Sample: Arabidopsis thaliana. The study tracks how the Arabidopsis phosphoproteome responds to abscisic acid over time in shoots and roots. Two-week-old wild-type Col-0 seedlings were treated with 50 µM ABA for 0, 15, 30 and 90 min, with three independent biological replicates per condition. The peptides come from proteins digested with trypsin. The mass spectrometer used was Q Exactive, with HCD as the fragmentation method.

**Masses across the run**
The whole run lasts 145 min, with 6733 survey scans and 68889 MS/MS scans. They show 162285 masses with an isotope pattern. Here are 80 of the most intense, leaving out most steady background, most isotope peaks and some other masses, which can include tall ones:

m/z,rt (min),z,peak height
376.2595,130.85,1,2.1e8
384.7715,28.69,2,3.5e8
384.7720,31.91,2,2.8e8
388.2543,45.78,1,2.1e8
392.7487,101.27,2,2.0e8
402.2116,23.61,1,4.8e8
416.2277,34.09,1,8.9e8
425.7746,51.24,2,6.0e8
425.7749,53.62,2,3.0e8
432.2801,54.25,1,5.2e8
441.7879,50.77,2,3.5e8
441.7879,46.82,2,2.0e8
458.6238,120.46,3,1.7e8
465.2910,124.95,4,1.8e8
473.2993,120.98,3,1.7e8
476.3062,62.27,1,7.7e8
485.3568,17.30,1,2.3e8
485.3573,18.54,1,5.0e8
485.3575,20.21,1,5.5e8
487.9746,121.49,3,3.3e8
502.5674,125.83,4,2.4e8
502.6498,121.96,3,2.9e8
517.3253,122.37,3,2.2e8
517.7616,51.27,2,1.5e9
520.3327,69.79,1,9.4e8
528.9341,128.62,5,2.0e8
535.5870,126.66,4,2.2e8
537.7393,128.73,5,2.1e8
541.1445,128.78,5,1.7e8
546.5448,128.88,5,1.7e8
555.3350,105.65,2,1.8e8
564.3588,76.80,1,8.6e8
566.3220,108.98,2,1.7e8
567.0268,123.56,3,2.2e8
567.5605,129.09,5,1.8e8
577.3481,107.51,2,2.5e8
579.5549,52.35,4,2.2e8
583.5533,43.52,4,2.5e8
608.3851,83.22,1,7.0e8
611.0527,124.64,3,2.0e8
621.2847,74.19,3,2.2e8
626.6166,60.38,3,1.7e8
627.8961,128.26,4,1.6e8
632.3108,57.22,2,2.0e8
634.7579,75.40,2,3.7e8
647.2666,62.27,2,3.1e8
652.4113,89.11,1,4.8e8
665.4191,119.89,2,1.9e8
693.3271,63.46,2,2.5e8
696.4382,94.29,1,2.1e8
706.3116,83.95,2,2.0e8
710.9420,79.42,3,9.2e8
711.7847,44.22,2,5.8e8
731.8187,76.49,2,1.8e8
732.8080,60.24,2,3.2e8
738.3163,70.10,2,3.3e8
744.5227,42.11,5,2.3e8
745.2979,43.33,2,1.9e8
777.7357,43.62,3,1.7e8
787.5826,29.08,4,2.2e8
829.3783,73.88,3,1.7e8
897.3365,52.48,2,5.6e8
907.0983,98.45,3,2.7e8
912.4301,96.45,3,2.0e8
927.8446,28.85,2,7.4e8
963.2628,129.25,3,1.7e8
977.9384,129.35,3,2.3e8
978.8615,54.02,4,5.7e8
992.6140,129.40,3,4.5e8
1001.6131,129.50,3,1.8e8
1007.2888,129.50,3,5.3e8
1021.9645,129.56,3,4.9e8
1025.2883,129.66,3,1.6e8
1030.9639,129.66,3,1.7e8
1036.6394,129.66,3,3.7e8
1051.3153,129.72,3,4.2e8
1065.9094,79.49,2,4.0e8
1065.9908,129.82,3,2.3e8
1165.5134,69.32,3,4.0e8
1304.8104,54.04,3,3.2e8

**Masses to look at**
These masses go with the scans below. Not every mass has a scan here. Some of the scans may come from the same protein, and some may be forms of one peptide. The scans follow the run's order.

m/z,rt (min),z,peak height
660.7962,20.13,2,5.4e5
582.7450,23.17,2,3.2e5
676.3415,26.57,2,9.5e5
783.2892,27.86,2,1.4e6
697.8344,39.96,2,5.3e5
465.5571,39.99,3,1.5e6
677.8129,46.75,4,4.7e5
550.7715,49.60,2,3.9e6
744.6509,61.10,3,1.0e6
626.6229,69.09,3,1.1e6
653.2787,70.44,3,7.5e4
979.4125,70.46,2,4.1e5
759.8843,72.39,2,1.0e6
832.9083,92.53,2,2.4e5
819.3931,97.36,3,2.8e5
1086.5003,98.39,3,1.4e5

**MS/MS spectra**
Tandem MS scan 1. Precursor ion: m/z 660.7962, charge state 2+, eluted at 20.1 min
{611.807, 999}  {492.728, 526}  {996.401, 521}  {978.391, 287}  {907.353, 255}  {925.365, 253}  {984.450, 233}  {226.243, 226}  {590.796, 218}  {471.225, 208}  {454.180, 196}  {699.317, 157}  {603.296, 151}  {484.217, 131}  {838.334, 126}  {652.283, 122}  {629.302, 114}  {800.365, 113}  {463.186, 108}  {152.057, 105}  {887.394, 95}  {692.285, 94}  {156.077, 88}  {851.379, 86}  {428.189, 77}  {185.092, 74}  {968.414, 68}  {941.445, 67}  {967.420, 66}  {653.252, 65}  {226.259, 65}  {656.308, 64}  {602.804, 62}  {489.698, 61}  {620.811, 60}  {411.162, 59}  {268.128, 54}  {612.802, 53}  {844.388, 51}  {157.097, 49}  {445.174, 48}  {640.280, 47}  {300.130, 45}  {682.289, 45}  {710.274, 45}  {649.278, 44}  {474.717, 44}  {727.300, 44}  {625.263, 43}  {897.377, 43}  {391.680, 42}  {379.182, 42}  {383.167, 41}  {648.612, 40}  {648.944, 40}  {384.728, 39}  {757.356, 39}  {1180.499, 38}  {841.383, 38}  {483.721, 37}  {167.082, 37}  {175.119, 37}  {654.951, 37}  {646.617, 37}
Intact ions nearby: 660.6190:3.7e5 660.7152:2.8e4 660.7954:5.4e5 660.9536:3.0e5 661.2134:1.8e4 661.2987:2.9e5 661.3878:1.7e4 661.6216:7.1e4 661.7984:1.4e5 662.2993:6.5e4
Fragment matches:
y1 175.119
b3-17 463.186
precursor-98(2+) 611.807
y5 629.302
precursor-17(2+) 652.283
b5 692.285
y6-17 727.300
b6-17 838.334
y7 841.383
Candidate: RRS(ph)PDYGYAR (fairly confident, 90%)

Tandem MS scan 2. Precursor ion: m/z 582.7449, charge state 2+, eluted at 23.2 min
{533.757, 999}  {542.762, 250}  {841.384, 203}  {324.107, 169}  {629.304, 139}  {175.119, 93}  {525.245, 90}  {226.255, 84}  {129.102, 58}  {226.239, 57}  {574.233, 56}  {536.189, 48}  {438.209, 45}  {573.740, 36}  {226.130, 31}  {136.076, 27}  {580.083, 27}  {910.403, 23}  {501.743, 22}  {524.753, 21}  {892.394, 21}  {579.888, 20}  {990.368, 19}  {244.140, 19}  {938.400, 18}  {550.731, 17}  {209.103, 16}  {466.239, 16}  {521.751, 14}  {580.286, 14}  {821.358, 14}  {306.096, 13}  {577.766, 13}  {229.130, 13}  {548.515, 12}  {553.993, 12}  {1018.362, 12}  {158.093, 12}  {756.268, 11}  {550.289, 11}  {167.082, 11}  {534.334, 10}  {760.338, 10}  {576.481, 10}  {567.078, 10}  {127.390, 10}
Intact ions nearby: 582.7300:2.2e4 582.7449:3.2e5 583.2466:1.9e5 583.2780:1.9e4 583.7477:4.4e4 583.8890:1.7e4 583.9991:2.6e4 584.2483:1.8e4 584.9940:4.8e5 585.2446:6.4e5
Compared with scan 1, this peptide measures about 156.10 Da lighter. Shared peaks include that scan's y1, y5 and y7. Moved by the same mass: that scan's b5 to 536.189 (b4 here).
Fragment matches:
immonium Y 136.076
y1-17 158.093
y1 175.119
b2-98 226.130
y2-17 229.130
b2-18 306.096
b2 324.107
b4-98 438.209
y4 466.239
precursor-98(2+) 533.757
b4 536.189
precursor-18(2+) 573.740
precursor-17(2+) 574.233
y5 629.304
b6 756.268
b7-98 821.358
y7 841.384
b8-98 892.394
y8-98 910.403
b8 990.368
Candidate: RS(ph)PDYGYAR (confident, 99%)

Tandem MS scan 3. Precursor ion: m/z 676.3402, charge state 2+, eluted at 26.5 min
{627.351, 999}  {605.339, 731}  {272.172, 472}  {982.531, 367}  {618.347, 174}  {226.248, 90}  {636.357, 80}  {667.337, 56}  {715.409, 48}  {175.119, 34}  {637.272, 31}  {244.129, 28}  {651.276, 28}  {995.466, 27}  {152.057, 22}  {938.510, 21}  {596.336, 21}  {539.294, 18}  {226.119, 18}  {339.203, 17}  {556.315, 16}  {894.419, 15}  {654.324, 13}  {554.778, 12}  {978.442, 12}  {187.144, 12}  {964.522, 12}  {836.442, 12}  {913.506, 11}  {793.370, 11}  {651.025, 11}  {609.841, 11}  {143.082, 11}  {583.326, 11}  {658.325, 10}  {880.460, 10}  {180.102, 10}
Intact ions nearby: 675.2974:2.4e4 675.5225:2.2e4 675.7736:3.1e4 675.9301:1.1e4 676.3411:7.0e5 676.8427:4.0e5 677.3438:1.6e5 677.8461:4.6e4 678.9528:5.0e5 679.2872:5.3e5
Fragment matches:
b2 143.082
y1 175.119
b3-18 226.119
b3 244.129
y2 272.172
b4-18 339.203
y5-98 539.294
y9(2+) 554.778
y10-98(2+) 556.315
precursor-98(2+) 627.351
y5 637.272
precursor-18(2+) 667.337
b7 715.409
y6 793.370
y7 894.419
b9 913.506
y8-17 978.442
b10-98 982.531
y8 995.466
Candidate: AATITTRPTS(ph)PR (confident, 99%)

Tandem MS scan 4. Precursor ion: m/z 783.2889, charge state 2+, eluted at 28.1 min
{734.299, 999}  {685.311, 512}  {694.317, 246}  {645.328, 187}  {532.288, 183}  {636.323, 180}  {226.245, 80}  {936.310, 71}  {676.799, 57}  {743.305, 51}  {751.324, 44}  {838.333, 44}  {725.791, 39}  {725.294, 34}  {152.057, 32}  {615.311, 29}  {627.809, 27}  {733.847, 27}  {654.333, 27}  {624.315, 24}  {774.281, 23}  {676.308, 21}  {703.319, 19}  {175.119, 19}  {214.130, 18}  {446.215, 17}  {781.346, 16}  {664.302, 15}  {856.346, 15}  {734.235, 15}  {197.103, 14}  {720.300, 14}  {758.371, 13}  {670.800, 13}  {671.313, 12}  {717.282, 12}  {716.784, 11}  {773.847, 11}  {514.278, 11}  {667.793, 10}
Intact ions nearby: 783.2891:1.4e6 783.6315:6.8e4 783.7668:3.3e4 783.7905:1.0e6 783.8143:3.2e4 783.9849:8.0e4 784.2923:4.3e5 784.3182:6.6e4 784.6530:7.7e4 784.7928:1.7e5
Fragment matches:
y1 175.119
b2-17 197.103
b2 214.130
b4-98 446.215
y4-18 514.278
y4 532.288
precursor-98(2+) 734.299
precursor-18(2+) 774.281
b7-98 936.310
Candidate: GRS(ph)YS(ph)RS(ph)PPYR (leaning, 70%) / GRS(ph)Y(ph)SRS(ph)PPYR (doubtful, 5%)
Same sequence; the site is what is uncertain.

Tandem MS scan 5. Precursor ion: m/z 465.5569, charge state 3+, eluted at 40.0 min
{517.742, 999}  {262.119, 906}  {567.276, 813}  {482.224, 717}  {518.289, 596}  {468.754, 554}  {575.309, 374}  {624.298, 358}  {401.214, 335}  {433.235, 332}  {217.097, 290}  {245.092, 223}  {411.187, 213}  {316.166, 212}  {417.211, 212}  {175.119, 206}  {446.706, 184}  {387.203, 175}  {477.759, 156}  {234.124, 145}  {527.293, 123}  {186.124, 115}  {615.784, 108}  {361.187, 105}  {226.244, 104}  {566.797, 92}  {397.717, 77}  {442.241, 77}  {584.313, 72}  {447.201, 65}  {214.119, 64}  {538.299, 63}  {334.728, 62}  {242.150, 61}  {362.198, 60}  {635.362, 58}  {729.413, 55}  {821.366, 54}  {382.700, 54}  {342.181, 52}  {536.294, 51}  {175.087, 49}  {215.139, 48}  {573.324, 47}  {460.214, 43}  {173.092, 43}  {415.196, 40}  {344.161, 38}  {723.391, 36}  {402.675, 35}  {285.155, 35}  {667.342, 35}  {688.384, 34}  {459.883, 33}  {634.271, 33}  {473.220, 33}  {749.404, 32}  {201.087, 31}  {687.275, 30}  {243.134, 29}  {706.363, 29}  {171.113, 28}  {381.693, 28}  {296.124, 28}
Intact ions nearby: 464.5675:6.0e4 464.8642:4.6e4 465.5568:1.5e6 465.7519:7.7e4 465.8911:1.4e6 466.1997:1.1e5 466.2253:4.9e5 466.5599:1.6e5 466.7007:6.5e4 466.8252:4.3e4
Fragment matches:
internal VA 171.113
y1 175.119
internal NV-28 186.124
internal NV 214.119
a2 234.124
internal VAA 242.150
b2-17 245.092
b2 262.119
internal NVA 285.155
b3-17 344.161
b3 361.187
y6-98(2+) 362.198
y7-98(2+) 397.717
y3 401.214
y6-17(2+) 402.675
y6(2+) 411.187
b4-17 415.196
y8-98(2+) 433.235
y7(2+) 446.706
precursor-17(3+) 459.883
precursor-17(3+) isotope 460.214
y9-98(2+) 468.754
y8-18(2+) 473.220
y8(2+) 482.224
y9(2+) 517.742
y10-98(2+) 518.289
y10(2+) 567.276
y11-98(2+) 575.309
y11-17(2+) 615.784
y11(2+) 624.298
y6-98 723.391
y6 821.366
Candidate: FNVAAAPRS(ph)PER (confident, 99%)

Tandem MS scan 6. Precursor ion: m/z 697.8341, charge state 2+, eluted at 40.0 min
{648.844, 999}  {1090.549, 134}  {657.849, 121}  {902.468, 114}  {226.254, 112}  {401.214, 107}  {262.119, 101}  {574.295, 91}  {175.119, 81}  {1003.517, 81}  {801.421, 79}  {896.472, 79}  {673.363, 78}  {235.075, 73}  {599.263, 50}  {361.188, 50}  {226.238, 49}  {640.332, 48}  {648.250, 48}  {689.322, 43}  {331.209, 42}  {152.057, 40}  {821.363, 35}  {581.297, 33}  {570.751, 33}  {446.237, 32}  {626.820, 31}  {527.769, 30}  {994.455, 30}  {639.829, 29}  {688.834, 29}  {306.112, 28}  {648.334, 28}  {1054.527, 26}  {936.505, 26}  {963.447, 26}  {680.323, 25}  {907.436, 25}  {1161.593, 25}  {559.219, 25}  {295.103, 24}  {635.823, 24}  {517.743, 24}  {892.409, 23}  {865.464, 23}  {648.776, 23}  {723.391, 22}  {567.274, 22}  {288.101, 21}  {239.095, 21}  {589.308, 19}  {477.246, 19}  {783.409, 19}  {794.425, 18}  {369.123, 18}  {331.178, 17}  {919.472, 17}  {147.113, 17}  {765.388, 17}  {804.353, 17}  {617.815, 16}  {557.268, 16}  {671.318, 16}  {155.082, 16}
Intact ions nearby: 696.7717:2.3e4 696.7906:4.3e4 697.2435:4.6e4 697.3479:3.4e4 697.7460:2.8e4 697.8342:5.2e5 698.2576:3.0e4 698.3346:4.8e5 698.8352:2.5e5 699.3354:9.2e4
The same neutral mass as scan 5, at another charge and at about the same time. Shared peaks include that scan's b2, b3, y1, y3, y6, y9(2+) and y10(2+).
Fragment matches:
y1 175.119
b2 262.119
b3 361.188
y3 401.214
y9(2+) 517.743
b6-17 557.268
y10(2+) 567.274
b6 574.295
precursor-98(2+) 648.844
precursor-18(2+) 688.834
precursor-17(2+) 689.322
y6-98 723.391
y7-98 794.425
y6-17 804.353
y6 821.363
y8-98 865.464
y7 892.409
b9-98 896.472
y9-98 936.505
y8 963.447
b9 994.455
Candidate: FNVAAAPRS(ph)PER (confident, 99%)

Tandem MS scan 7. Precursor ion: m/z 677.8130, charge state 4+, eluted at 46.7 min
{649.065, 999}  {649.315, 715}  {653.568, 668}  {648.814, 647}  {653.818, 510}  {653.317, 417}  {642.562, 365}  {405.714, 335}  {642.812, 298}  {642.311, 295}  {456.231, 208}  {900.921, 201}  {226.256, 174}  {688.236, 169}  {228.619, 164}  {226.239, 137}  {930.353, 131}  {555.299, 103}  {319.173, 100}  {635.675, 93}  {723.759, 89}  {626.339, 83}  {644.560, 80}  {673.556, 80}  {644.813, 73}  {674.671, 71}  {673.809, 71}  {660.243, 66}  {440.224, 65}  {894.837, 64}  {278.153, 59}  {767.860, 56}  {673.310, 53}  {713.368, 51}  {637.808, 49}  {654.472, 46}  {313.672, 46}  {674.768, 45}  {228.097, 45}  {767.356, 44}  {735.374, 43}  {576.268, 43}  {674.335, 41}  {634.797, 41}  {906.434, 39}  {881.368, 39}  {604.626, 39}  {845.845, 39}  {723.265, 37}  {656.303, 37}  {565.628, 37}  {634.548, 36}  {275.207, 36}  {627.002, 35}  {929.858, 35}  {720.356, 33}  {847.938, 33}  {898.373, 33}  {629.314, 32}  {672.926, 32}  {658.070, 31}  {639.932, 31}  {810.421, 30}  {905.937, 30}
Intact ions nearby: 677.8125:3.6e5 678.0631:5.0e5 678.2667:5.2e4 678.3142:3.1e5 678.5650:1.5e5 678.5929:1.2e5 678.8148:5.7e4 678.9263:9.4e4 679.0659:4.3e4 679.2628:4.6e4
Fragment matches:
y4(2+) 228.619
y5(2+) 278.153
y6(2+) 313.672
y3 319.173
y8(2+) 405.714
y9-98(2+) 440.224
y4 456.231
y5 555.299
b10(2+) 576.268
y6 626.339
precursor-98(4+) 653.317
precursor-98(4+) isotope 653.568
precursor-98(4+) 2nd isotope 653.818
a6 660.243
precursor-17(4+) 673.556
precursor-17(4+) isotope 673.809
y19(3+) 674.335
y19(3+) isotope 674.671
b6 688.236
y7 713.368
b14(2+) 767.356
b14(2+) isotope 767.860
y8 810.421
b8 898.373
b17-98(2+) 900.921
y17(2+) 905.937
y17(2+) isotope 906.434
Candidate: SSSEC(cam)HPLPRPPTSPTS(ph)PSAVHGSR (fairly confident, 95%)

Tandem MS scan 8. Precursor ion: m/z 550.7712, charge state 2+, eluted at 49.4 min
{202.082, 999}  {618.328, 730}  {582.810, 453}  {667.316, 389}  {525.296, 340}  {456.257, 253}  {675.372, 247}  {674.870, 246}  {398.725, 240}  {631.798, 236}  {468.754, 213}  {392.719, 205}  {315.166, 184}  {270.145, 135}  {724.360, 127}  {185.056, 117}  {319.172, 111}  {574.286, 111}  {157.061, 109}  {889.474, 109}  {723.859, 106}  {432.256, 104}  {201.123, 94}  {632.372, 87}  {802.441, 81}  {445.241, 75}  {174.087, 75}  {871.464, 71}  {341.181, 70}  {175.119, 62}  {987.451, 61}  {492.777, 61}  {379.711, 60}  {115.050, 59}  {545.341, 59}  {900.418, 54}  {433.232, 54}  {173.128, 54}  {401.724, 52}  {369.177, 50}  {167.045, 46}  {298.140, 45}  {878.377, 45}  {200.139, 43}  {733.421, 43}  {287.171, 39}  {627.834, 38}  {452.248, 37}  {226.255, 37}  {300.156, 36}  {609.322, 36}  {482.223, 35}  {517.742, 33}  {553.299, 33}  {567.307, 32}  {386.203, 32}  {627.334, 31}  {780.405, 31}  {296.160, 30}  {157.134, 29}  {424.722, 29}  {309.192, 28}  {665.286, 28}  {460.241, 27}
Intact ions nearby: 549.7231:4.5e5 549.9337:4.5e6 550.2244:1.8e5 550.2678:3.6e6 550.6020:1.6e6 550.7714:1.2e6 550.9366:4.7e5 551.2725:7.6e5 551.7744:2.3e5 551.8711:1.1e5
Fragment matches:
a2 173.128
y1 175.119
b2 201.123
b3-98 270.145
y3 319.172
y8-98(2+) 401.724
y4 432.256
y9-98(2+) 445.241
y5 545.341
y6 632.372
y7 733.421
y8-98 802.441
y9-98 889.474
y8 900.418
y9 987.451
Candidate: ISS(ph)TSLISGR (confident, 98%)

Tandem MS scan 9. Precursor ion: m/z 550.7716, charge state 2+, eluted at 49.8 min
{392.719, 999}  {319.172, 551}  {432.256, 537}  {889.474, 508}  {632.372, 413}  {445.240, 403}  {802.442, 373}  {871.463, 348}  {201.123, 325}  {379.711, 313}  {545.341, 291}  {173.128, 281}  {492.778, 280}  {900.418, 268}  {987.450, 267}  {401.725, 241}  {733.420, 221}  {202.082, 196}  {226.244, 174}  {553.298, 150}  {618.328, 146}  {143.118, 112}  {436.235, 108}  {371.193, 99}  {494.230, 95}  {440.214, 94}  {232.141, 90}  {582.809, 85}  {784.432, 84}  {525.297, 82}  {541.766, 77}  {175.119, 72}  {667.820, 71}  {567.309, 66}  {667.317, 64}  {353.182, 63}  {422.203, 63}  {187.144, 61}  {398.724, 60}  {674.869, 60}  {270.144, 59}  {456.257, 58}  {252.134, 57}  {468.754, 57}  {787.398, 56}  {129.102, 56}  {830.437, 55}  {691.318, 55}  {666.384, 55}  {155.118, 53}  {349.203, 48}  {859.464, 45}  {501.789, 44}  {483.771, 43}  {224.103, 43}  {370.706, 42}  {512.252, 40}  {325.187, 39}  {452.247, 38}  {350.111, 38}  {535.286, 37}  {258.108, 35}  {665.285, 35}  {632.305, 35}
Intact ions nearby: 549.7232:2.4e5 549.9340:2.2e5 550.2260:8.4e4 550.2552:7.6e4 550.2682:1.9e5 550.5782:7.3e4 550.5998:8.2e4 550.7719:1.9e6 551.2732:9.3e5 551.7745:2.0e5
Same precursor as scan 8 and at about the same time. Shared peaks include that scan's y1, y3, y4, y5, y6, y7, y8 and y9.
Fragment matches:
a2 173.128
y1 175.119
b2 201.123
y2 232.141
b3-98 270.144
y3 319.172
b3-18 350.111
b4-98 371.193
y8-98(2+) 401.725
y4 432.256
y9-98(2+) 445.240
y9(2+) 494.230
precursor-18(2+) 541.766
y5 545.341
y6 632.372
y7 733.420
y8-98 802.442
y9-98 889.474
y8 900.418
y9 987.450
Candidate: ISS(ph)TSLISGR (confident, 99%)

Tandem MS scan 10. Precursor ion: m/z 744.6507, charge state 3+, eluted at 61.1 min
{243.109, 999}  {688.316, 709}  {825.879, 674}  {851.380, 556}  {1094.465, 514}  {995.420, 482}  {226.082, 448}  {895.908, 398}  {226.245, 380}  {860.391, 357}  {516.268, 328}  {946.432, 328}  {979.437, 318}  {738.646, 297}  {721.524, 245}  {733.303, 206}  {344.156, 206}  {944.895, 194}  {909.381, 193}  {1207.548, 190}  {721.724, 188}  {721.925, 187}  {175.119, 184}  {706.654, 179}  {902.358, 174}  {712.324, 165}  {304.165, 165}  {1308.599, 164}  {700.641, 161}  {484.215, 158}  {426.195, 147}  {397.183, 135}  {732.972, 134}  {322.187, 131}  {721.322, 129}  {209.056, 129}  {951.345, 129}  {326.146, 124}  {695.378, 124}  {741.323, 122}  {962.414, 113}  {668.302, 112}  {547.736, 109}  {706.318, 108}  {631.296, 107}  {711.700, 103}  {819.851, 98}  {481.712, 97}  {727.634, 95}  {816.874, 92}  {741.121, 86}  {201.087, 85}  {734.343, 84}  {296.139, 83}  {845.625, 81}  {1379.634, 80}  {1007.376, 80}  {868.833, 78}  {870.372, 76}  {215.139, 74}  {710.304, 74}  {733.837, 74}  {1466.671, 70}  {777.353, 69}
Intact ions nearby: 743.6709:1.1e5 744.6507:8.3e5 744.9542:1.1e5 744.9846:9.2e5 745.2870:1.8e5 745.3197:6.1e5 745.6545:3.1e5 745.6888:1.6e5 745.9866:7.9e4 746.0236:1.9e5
Fragment matches:
y1 175.119
internal TL 215.139
b2-17 226.082
b2 243.109
y2 322.187
b3-18 326.146
b3 344.156
b4-18 397.183
y7(2+) 426.195
y8-17(2+) 481.712
b5-98 484.215
y4 516.268
y9(2+) 547.736
y5 631.296
b7-98 668.302
y6 688.316
y13(2+) 733.837
y13(2+) isotope 734.343
precursor-18(3+) 738.646
y14(2+) 777.353
y15-18(2+) 816.874
y15(2+) 825.879
y7 851.380
y16-98(2+) 860.391
y17-98(2+) 895.908
y16(2+) 909.381
y17(2+) 944.895
y18-98(2+) 946.432
y8-17 962.414
y8 979.437
y18(2+) 995.420
b10-18 1007.376
y9 1094.465
y10 1207.548
y11 1308.599
y12 1379.634
y13 1466.671
Candidate: NQTAS(ph)PSSATLDQYGDGHFR (confident, 98%)

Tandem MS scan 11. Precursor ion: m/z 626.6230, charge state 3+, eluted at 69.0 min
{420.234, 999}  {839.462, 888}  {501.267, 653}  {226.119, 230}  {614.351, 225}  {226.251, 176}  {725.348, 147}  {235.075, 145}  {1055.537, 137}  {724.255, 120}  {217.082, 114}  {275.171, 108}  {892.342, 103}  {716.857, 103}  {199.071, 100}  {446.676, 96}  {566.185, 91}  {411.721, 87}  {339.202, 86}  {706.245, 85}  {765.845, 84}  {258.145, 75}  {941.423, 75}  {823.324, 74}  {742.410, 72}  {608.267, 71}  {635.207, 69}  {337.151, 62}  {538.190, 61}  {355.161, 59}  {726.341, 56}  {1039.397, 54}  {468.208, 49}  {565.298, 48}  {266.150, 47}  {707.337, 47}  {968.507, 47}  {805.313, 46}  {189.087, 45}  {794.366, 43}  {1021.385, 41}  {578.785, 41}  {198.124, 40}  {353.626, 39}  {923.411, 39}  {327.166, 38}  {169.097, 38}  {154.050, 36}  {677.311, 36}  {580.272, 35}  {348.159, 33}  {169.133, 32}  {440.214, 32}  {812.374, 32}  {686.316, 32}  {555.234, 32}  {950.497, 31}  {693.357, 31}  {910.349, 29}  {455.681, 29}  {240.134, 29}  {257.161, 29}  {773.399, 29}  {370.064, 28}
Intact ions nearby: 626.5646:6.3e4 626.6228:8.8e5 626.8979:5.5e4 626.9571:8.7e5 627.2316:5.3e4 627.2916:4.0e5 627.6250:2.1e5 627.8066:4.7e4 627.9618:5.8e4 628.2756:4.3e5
Fragment matches:
internal SE-28 189.087
internal PQ-28 198.124
internal SE-18 199.071
internal SE 217.082
internal PQ 226.119
y2-18 257.161
y2-17 258.145
y2 275.171
internal EPQ-18 337.151
internal PQL 339.202
internal EPQ 355.161
b3 370.064
y7-17(2+) 411.721
y7(2+) 420.234
b5-98 468.208
y4 501.267
a5 538.190
internal PQLPE 565.298
b5 566.185
y5 614.351
b6-18 635.207
internal PQLPEQ 693.357
b7-18 706.245
b7 724.255
b8-98 725.348
y6 742.410
b8-18 805.313
b9-98 812.374
b8 823.324
y7 839.462
b9-18 892.342
b9 910.349
b10-98 941.423
y8-18 950.497
y8 968.507
b10-18 1021.385
b10 1039.397
y9 1055.537
Candidate: SDS(ph)PVSAVSEPQLPEQK (leaning, 75%) / S(ph)DSPVSAVSEPQLPEQK (doubtful, 25%)
Same sequence; the site is what is uncertain.

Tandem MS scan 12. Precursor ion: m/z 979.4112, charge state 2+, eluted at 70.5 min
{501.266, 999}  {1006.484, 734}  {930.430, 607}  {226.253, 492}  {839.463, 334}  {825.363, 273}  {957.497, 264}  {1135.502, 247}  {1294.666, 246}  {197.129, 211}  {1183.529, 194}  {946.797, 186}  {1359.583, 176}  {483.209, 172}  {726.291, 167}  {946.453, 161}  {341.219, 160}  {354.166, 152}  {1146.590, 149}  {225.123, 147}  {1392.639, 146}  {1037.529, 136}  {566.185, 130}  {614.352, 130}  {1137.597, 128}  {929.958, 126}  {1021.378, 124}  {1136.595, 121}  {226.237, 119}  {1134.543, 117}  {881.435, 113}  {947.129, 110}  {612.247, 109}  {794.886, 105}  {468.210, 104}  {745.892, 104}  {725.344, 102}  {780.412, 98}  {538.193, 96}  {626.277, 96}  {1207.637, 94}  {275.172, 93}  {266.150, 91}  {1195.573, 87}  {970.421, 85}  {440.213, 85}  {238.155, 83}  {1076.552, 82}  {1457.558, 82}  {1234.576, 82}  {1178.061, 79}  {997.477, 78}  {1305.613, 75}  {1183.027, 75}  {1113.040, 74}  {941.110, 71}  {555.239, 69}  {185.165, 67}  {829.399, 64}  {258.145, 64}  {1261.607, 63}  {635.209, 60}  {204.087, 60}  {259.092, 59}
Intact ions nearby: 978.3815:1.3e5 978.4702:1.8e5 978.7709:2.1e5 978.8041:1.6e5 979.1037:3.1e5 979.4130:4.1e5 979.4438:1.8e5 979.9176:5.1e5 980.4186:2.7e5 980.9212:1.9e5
Fragment matches:
internal PV 197.129
y2-17 258.145
y2 275.172
b5-98 468.210
y4 501.266
a5 538.193
b6-98 555.239
b5 566.185
y5 614.352
b7-98 626.277
b6-18 635.209
b8-98 725.344
y14-98(2+) 745.892
y14(2+) 794.886
y15-98(2+) 829.399
y7 839.463
precursor-98(2+) 930.430
b10-98 1021.378
y9-98 1037.529
y9 1135.502
y10-98 1136.595
y10-98 isotope 1137.597
y11-98 1207.637
y10 1234.576
y12-98 1294.666
y11 1305.613
b13-98 1359.583
y12 1392.639
b13 1457.558
Candidate: SDS(ph)PVSAVS(ph)EPQLPEQK (fairly confident, 85%) / S(ph)DSPVSAVS(ph)EPQLPEQK (doubtful, 15%)
Same sequence; the site is what is uncertain.

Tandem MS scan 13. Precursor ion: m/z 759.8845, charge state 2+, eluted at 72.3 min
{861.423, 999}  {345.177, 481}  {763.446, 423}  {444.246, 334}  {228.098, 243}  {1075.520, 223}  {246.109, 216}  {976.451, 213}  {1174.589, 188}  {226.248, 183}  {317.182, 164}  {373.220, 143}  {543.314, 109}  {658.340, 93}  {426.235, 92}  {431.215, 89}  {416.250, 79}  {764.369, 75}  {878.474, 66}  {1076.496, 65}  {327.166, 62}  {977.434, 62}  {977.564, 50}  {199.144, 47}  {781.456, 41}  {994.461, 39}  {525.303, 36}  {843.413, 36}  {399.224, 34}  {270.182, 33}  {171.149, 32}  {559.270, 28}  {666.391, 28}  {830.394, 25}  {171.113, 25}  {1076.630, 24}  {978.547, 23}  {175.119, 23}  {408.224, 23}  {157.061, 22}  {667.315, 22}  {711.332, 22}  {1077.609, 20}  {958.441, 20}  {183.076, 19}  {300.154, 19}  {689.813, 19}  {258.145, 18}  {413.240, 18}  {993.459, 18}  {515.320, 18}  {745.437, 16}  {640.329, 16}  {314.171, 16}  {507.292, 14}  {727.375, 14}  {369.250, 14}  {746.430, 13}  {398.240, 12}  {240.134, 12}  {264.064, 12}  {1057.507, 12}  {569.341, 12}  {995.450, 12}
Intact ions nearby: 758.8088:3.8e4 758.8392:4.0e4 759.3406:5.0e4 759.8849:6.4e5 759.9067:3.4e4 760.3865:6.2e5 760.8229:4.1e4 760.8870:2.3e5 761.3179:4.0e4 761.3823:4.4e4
Fragment matches:
b2-18 157.061
internal AV 171.113
internal VV-28 171.149
y1 175.119
internal VV 199.144
b3-18 228.098
internal SAV-18 240.134
b3 246.109
internal SAV 258.145
internal AVV 270.182
internal VVD 314.171
a4 317.182
b4-18 327.166
b4 345.177
internal AVVV 369.250
y3 373.220
internal VVVD 413.240
a5 416.250
b5-18 426.235
y7(2+) 431.215
b5 444.246
a6 515.320
b6-18 525.303
b6 543.314
y5-98 569.341
b7-18 640.329
b7 658.340
y6-98 666.391
y5 667.315
y7-98 763.446
y6 764.369
y7-18 843.413
y7 861.423
y8-98 878.474
y8-18 958.441
y8 976.451
y9-18 1057.507
y9 1075.520
y10 1174.589
Candidate: SSAVVVDPPLT(ph)PTR (confident, 99%)

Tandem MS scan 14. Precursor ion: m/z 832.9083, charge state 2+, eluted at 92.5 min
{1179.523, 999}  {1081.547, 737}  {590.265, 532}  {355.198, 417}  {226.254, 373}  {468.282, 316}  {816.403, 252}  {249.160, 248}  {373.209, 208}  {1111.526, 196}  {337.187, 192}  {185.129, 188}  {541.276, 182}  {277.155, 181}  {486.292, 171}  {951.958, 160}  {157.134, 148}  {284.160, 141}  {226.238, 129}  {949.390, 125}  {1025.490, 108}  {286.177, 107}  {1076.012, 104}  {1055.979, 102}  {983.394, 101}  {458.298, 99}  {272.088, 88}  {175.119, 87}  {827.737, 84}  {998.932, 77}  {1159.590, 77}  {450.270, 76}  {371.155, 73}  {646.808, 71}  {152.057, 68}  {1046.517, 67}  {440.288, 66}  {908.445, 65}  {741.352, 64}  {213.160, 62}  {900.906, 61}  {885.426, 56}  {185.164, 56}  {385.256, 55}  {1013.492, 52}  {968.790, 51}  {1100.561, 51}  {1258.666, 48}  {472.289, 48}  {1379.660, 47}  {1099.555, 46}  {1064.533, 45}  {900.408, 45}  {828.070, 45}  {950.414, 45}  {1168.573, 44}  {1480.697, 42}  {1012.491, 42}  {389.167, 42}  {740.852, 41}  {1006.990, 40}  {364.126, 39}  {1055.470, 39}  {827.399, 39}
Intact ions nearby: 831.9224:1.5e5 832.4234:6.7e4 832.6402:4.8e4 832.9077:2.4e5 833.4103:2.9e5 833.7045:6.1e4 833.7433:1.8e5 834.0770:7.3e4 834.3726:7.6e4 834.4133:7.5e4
Fragment matches:
a2 157.134
y1 175.119
b2 185.129
b3 286.177
b4-18 355.198
internal PVS(ph) 364.126
b4 373.209
y3 385.256
a5 458.298
b5-18 468.282
y4 472.289
b5 486.292
y10-98(2+) 541.276
y10(2+) 590.265
y11(2+) 646.808
y13(2+) 740.852
y13(2+) isotope 741.352
y7 816.403
y8-98 885.426
y8 983.394
y10-98 1081.547
y10 1179.523
y13 1480.697
Candidate: AITSLPVS(ph)PC(cam)SSPLR (confident, 99%)

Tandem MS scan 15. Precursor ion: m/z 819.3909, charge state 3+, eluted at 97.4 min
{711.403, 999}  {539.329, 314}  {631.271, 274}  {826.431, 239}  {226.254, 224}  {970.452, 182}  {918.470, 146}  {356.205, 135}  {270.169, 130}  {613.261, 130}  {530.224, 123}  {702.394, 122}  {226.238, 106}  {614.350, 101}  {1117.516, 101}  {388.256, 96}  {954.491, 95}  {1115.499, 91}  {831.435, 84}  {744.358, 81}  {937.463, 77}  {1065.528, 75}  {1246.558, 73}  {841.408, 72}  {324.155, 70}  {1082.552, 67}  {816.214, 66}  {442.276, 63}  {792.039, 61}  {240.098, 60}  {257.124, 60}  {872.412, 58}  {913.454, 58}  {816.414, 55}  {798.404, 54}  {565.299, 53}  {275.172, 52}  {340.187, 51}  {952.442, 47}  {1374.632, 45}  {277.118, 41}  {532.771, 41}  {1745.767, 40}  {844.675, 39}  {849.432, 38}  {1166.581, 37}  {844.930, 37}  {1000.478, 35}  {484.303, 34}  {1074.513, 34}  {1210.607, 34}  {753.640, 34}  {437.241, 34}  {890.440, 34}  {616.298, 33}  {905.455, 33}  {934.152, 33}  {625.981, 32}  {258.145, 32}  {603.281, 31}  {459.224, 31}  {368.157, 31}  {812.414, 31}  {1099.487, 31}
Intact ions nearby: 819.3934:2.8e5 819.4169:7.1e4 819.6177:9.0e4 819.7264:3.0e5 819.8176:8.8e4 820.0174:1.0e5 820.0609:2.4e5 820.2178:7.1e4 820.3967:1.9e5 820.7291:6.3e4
Fragment matches:
internal QQ 257.124
y2-17 258.145
y2 275.172
internal EF 277.118
internal PPE 324.155
internal PLE 340.187
y6(2+) 356.205
y3 388.256
internal PPEL 437.241
internal PPYT 459.224
b5 530.224
y9-18(2+) 532.771
internal PPELQ 565.299
a6 603.281
b6-18 613.261
y5 614.350
internal PLEFE 616.298
b6 631.271
y6 711.403
internal PLEFEQ 744.358
y7 826.431
b8 841.408
y15(2+) 913.454
y8-17 937.463
b9-18 952.442
y8 954.491
b9 970.452
y9-17 1065.528
y9 1082.552
b10 1117.516
y10 1210.607
b11 1246.558
b12 1374.632
b15 1745.767
Candidate: N(deam)GPPYTPLEFEQQQDPPELQK (confident, 98%)

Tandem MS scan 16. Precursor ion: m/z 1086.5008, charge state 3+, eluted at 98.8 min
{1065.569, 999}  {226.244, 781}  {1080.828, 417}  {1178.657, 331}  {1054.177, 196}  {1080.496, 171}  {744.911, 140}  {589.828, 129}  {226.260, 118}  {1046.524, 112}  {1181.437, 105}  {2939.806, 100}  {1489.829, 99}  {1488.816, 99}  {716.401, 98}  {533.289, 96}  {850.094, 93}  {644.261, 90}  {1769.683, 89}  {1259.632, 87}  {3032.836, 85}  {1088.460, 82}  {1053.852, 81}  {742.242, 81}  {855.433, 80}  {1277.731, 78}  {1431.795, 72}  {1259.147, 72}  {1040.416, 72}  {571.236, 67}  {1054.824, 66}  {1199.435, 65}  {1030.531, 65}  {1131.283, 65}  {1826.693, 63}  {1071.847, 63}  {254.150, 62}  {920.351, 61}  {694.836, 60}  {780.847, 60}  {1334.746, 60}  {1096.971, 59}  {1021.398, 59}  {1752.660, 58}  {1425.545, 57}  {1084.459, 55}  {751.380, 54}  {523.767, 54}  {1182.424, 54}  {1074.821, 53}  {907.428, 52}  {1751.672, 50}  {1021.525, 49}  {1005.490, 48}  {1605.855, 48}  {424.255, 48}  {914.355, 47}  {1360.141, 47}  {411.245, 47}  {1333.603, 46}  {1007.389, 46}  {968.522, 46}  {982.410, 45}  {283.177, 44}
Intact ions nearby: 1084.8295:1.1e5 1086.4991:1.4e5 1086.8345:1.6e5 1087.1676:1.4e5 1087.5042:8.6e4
Fragment matches:
internal PGV 254.150
y3 411.245
y9(2+) 533.289
internal PEASAD 571.236
y10(2+) 589.828
b6-98 644.261
y13(2+) 716.401
b6 742.242
y14(2+) 744.911
y7 855.433
b8-18 920.351
y8 968.522
b9-18 1021.398
y20-17(2+) 1021.525
b20(2+) 1040.416
precursor-98(3+) 1053.852
y9 1065.569
precursor-18(3+) 1080.496
precursor-17(3+) 1080.828
b21-17(2+) 1088.460
b21(2+) 1096.971
y10 1178.657
b10-18 1181.437
b10-17 1182.424
b10 1199.435
y11 1277.731
y25-17(2+) 1333.603
y12 1334.746
b12 1425.545
y13 1431.795
y14 1488.816
y14 isotope 1489.829
b16-18 1751.672
b16-17 1752.660
b16 1769.683
b17 1826.693
Candidate: ESDRSS(ph)PVTC(cam)PEASADGPGVLPITIDDHVR (tentative, 55%) / ES(ph)DRSSPVTC(cam)PEASADGPGVLPITIDDHVR (doubtful, 20%) / ESDRS(ph)SPVTC(cam)PEASADGPGVLPITIDDHVR (doubtful, 15%)
Same sequence; the site is what is uncertain.

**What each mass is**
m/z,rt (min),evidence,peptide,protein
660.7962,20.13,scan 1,RRS(ph)PDYGYAR,RSZ21
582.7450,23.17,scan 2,RS(ph)PDYGYAR,RSZ21
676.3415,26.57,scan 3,AATITTRPTS(ph)PR,MAPKKK3
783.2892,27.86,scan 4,GRS(ph)YS(ph)RS(ph)PPYR (uncertain),"RSZ21, if the peptide is right"
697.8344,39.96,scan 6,FNVAAAPRS(ph)PER,MAPKKK3
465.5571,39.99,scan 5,FNVAAAPRS(ph)PER,MAPKKK3
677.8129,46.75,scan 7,SSSEC(cam)HPLPRPPTSPTS(ph)PSAVHGSR,MAPKKK3
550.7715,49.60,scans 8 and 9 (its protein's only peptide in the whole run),ISS(ph)TSLISGR,LECRK64 (rests on one peptide)
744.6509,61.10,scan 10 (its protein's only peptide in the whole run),NQTAS(ph)PSSATLDQYGDGHFR,DRP1E (rests on one peptide)
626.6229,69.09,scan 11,SDS(ph)PVSAVSEPQLPEQK (site uncertain),GBF-interacting protein 1 N-terminal domain-containing protein (Q9LVK1)
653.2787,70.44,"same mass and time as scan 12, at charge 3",SDS(ph)PVSAVS(ph)EPQLPEQK (site uncertain),GBF-interacting protein 1 N-terminal domain-containing protein (Q9LVK1)
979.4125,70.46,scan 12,SDS(ph)PVSAVS(ph)EPQLPEQK (site uncertain),GBF-interacting protein 1 N-terminal domain-containing protein (Q9LVK1)
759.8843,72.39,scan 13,SSAVVVDPPLT(ph)PTR,MAPKKK3
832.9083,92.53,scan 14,AITSLPVS(ph)PC(cam)SSPLR,MAPKKK3
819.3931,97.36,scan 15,N(deam)GPPYTPLEFEQQQDPPELQK,GBF-interacting protein 1 N-terminal domain-containing protein (Q9LVK1)
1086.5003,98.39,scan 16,ESDRSS(ph)PVTC(cam)PEASADGPGVLPITIDDHVR (site uncertain),GBF-interacting protein 1 N-terminal domain-containing protein (Q9LVK1)

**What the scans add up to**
- Scans 1 and 2: 2 peptides of Serine/arginine-rich splicing factor RSZ21 (RSZ21, O81127). These scans cover residues 121-130 of its 187 residues. Scan 4 may belong here too.
- Scans 3, 5, 6, 7, 13 and 14: 5 peptides of Mitogen-activated protein kinase kinase kinase 3 (MAPKKK3, F4HRJ4). These scans cover residues 29-42, 126-137, 142-153, 175-199 and 531-545 of its 609 residues.
- Scans 11, 12, 15 and 16: 3 peptides of GBF-interacting protein 1 N-terminal domain-containing protein (Q9LVK1). These scans cover residues 461-490, 494-510 and 530-550 of its 870 residues.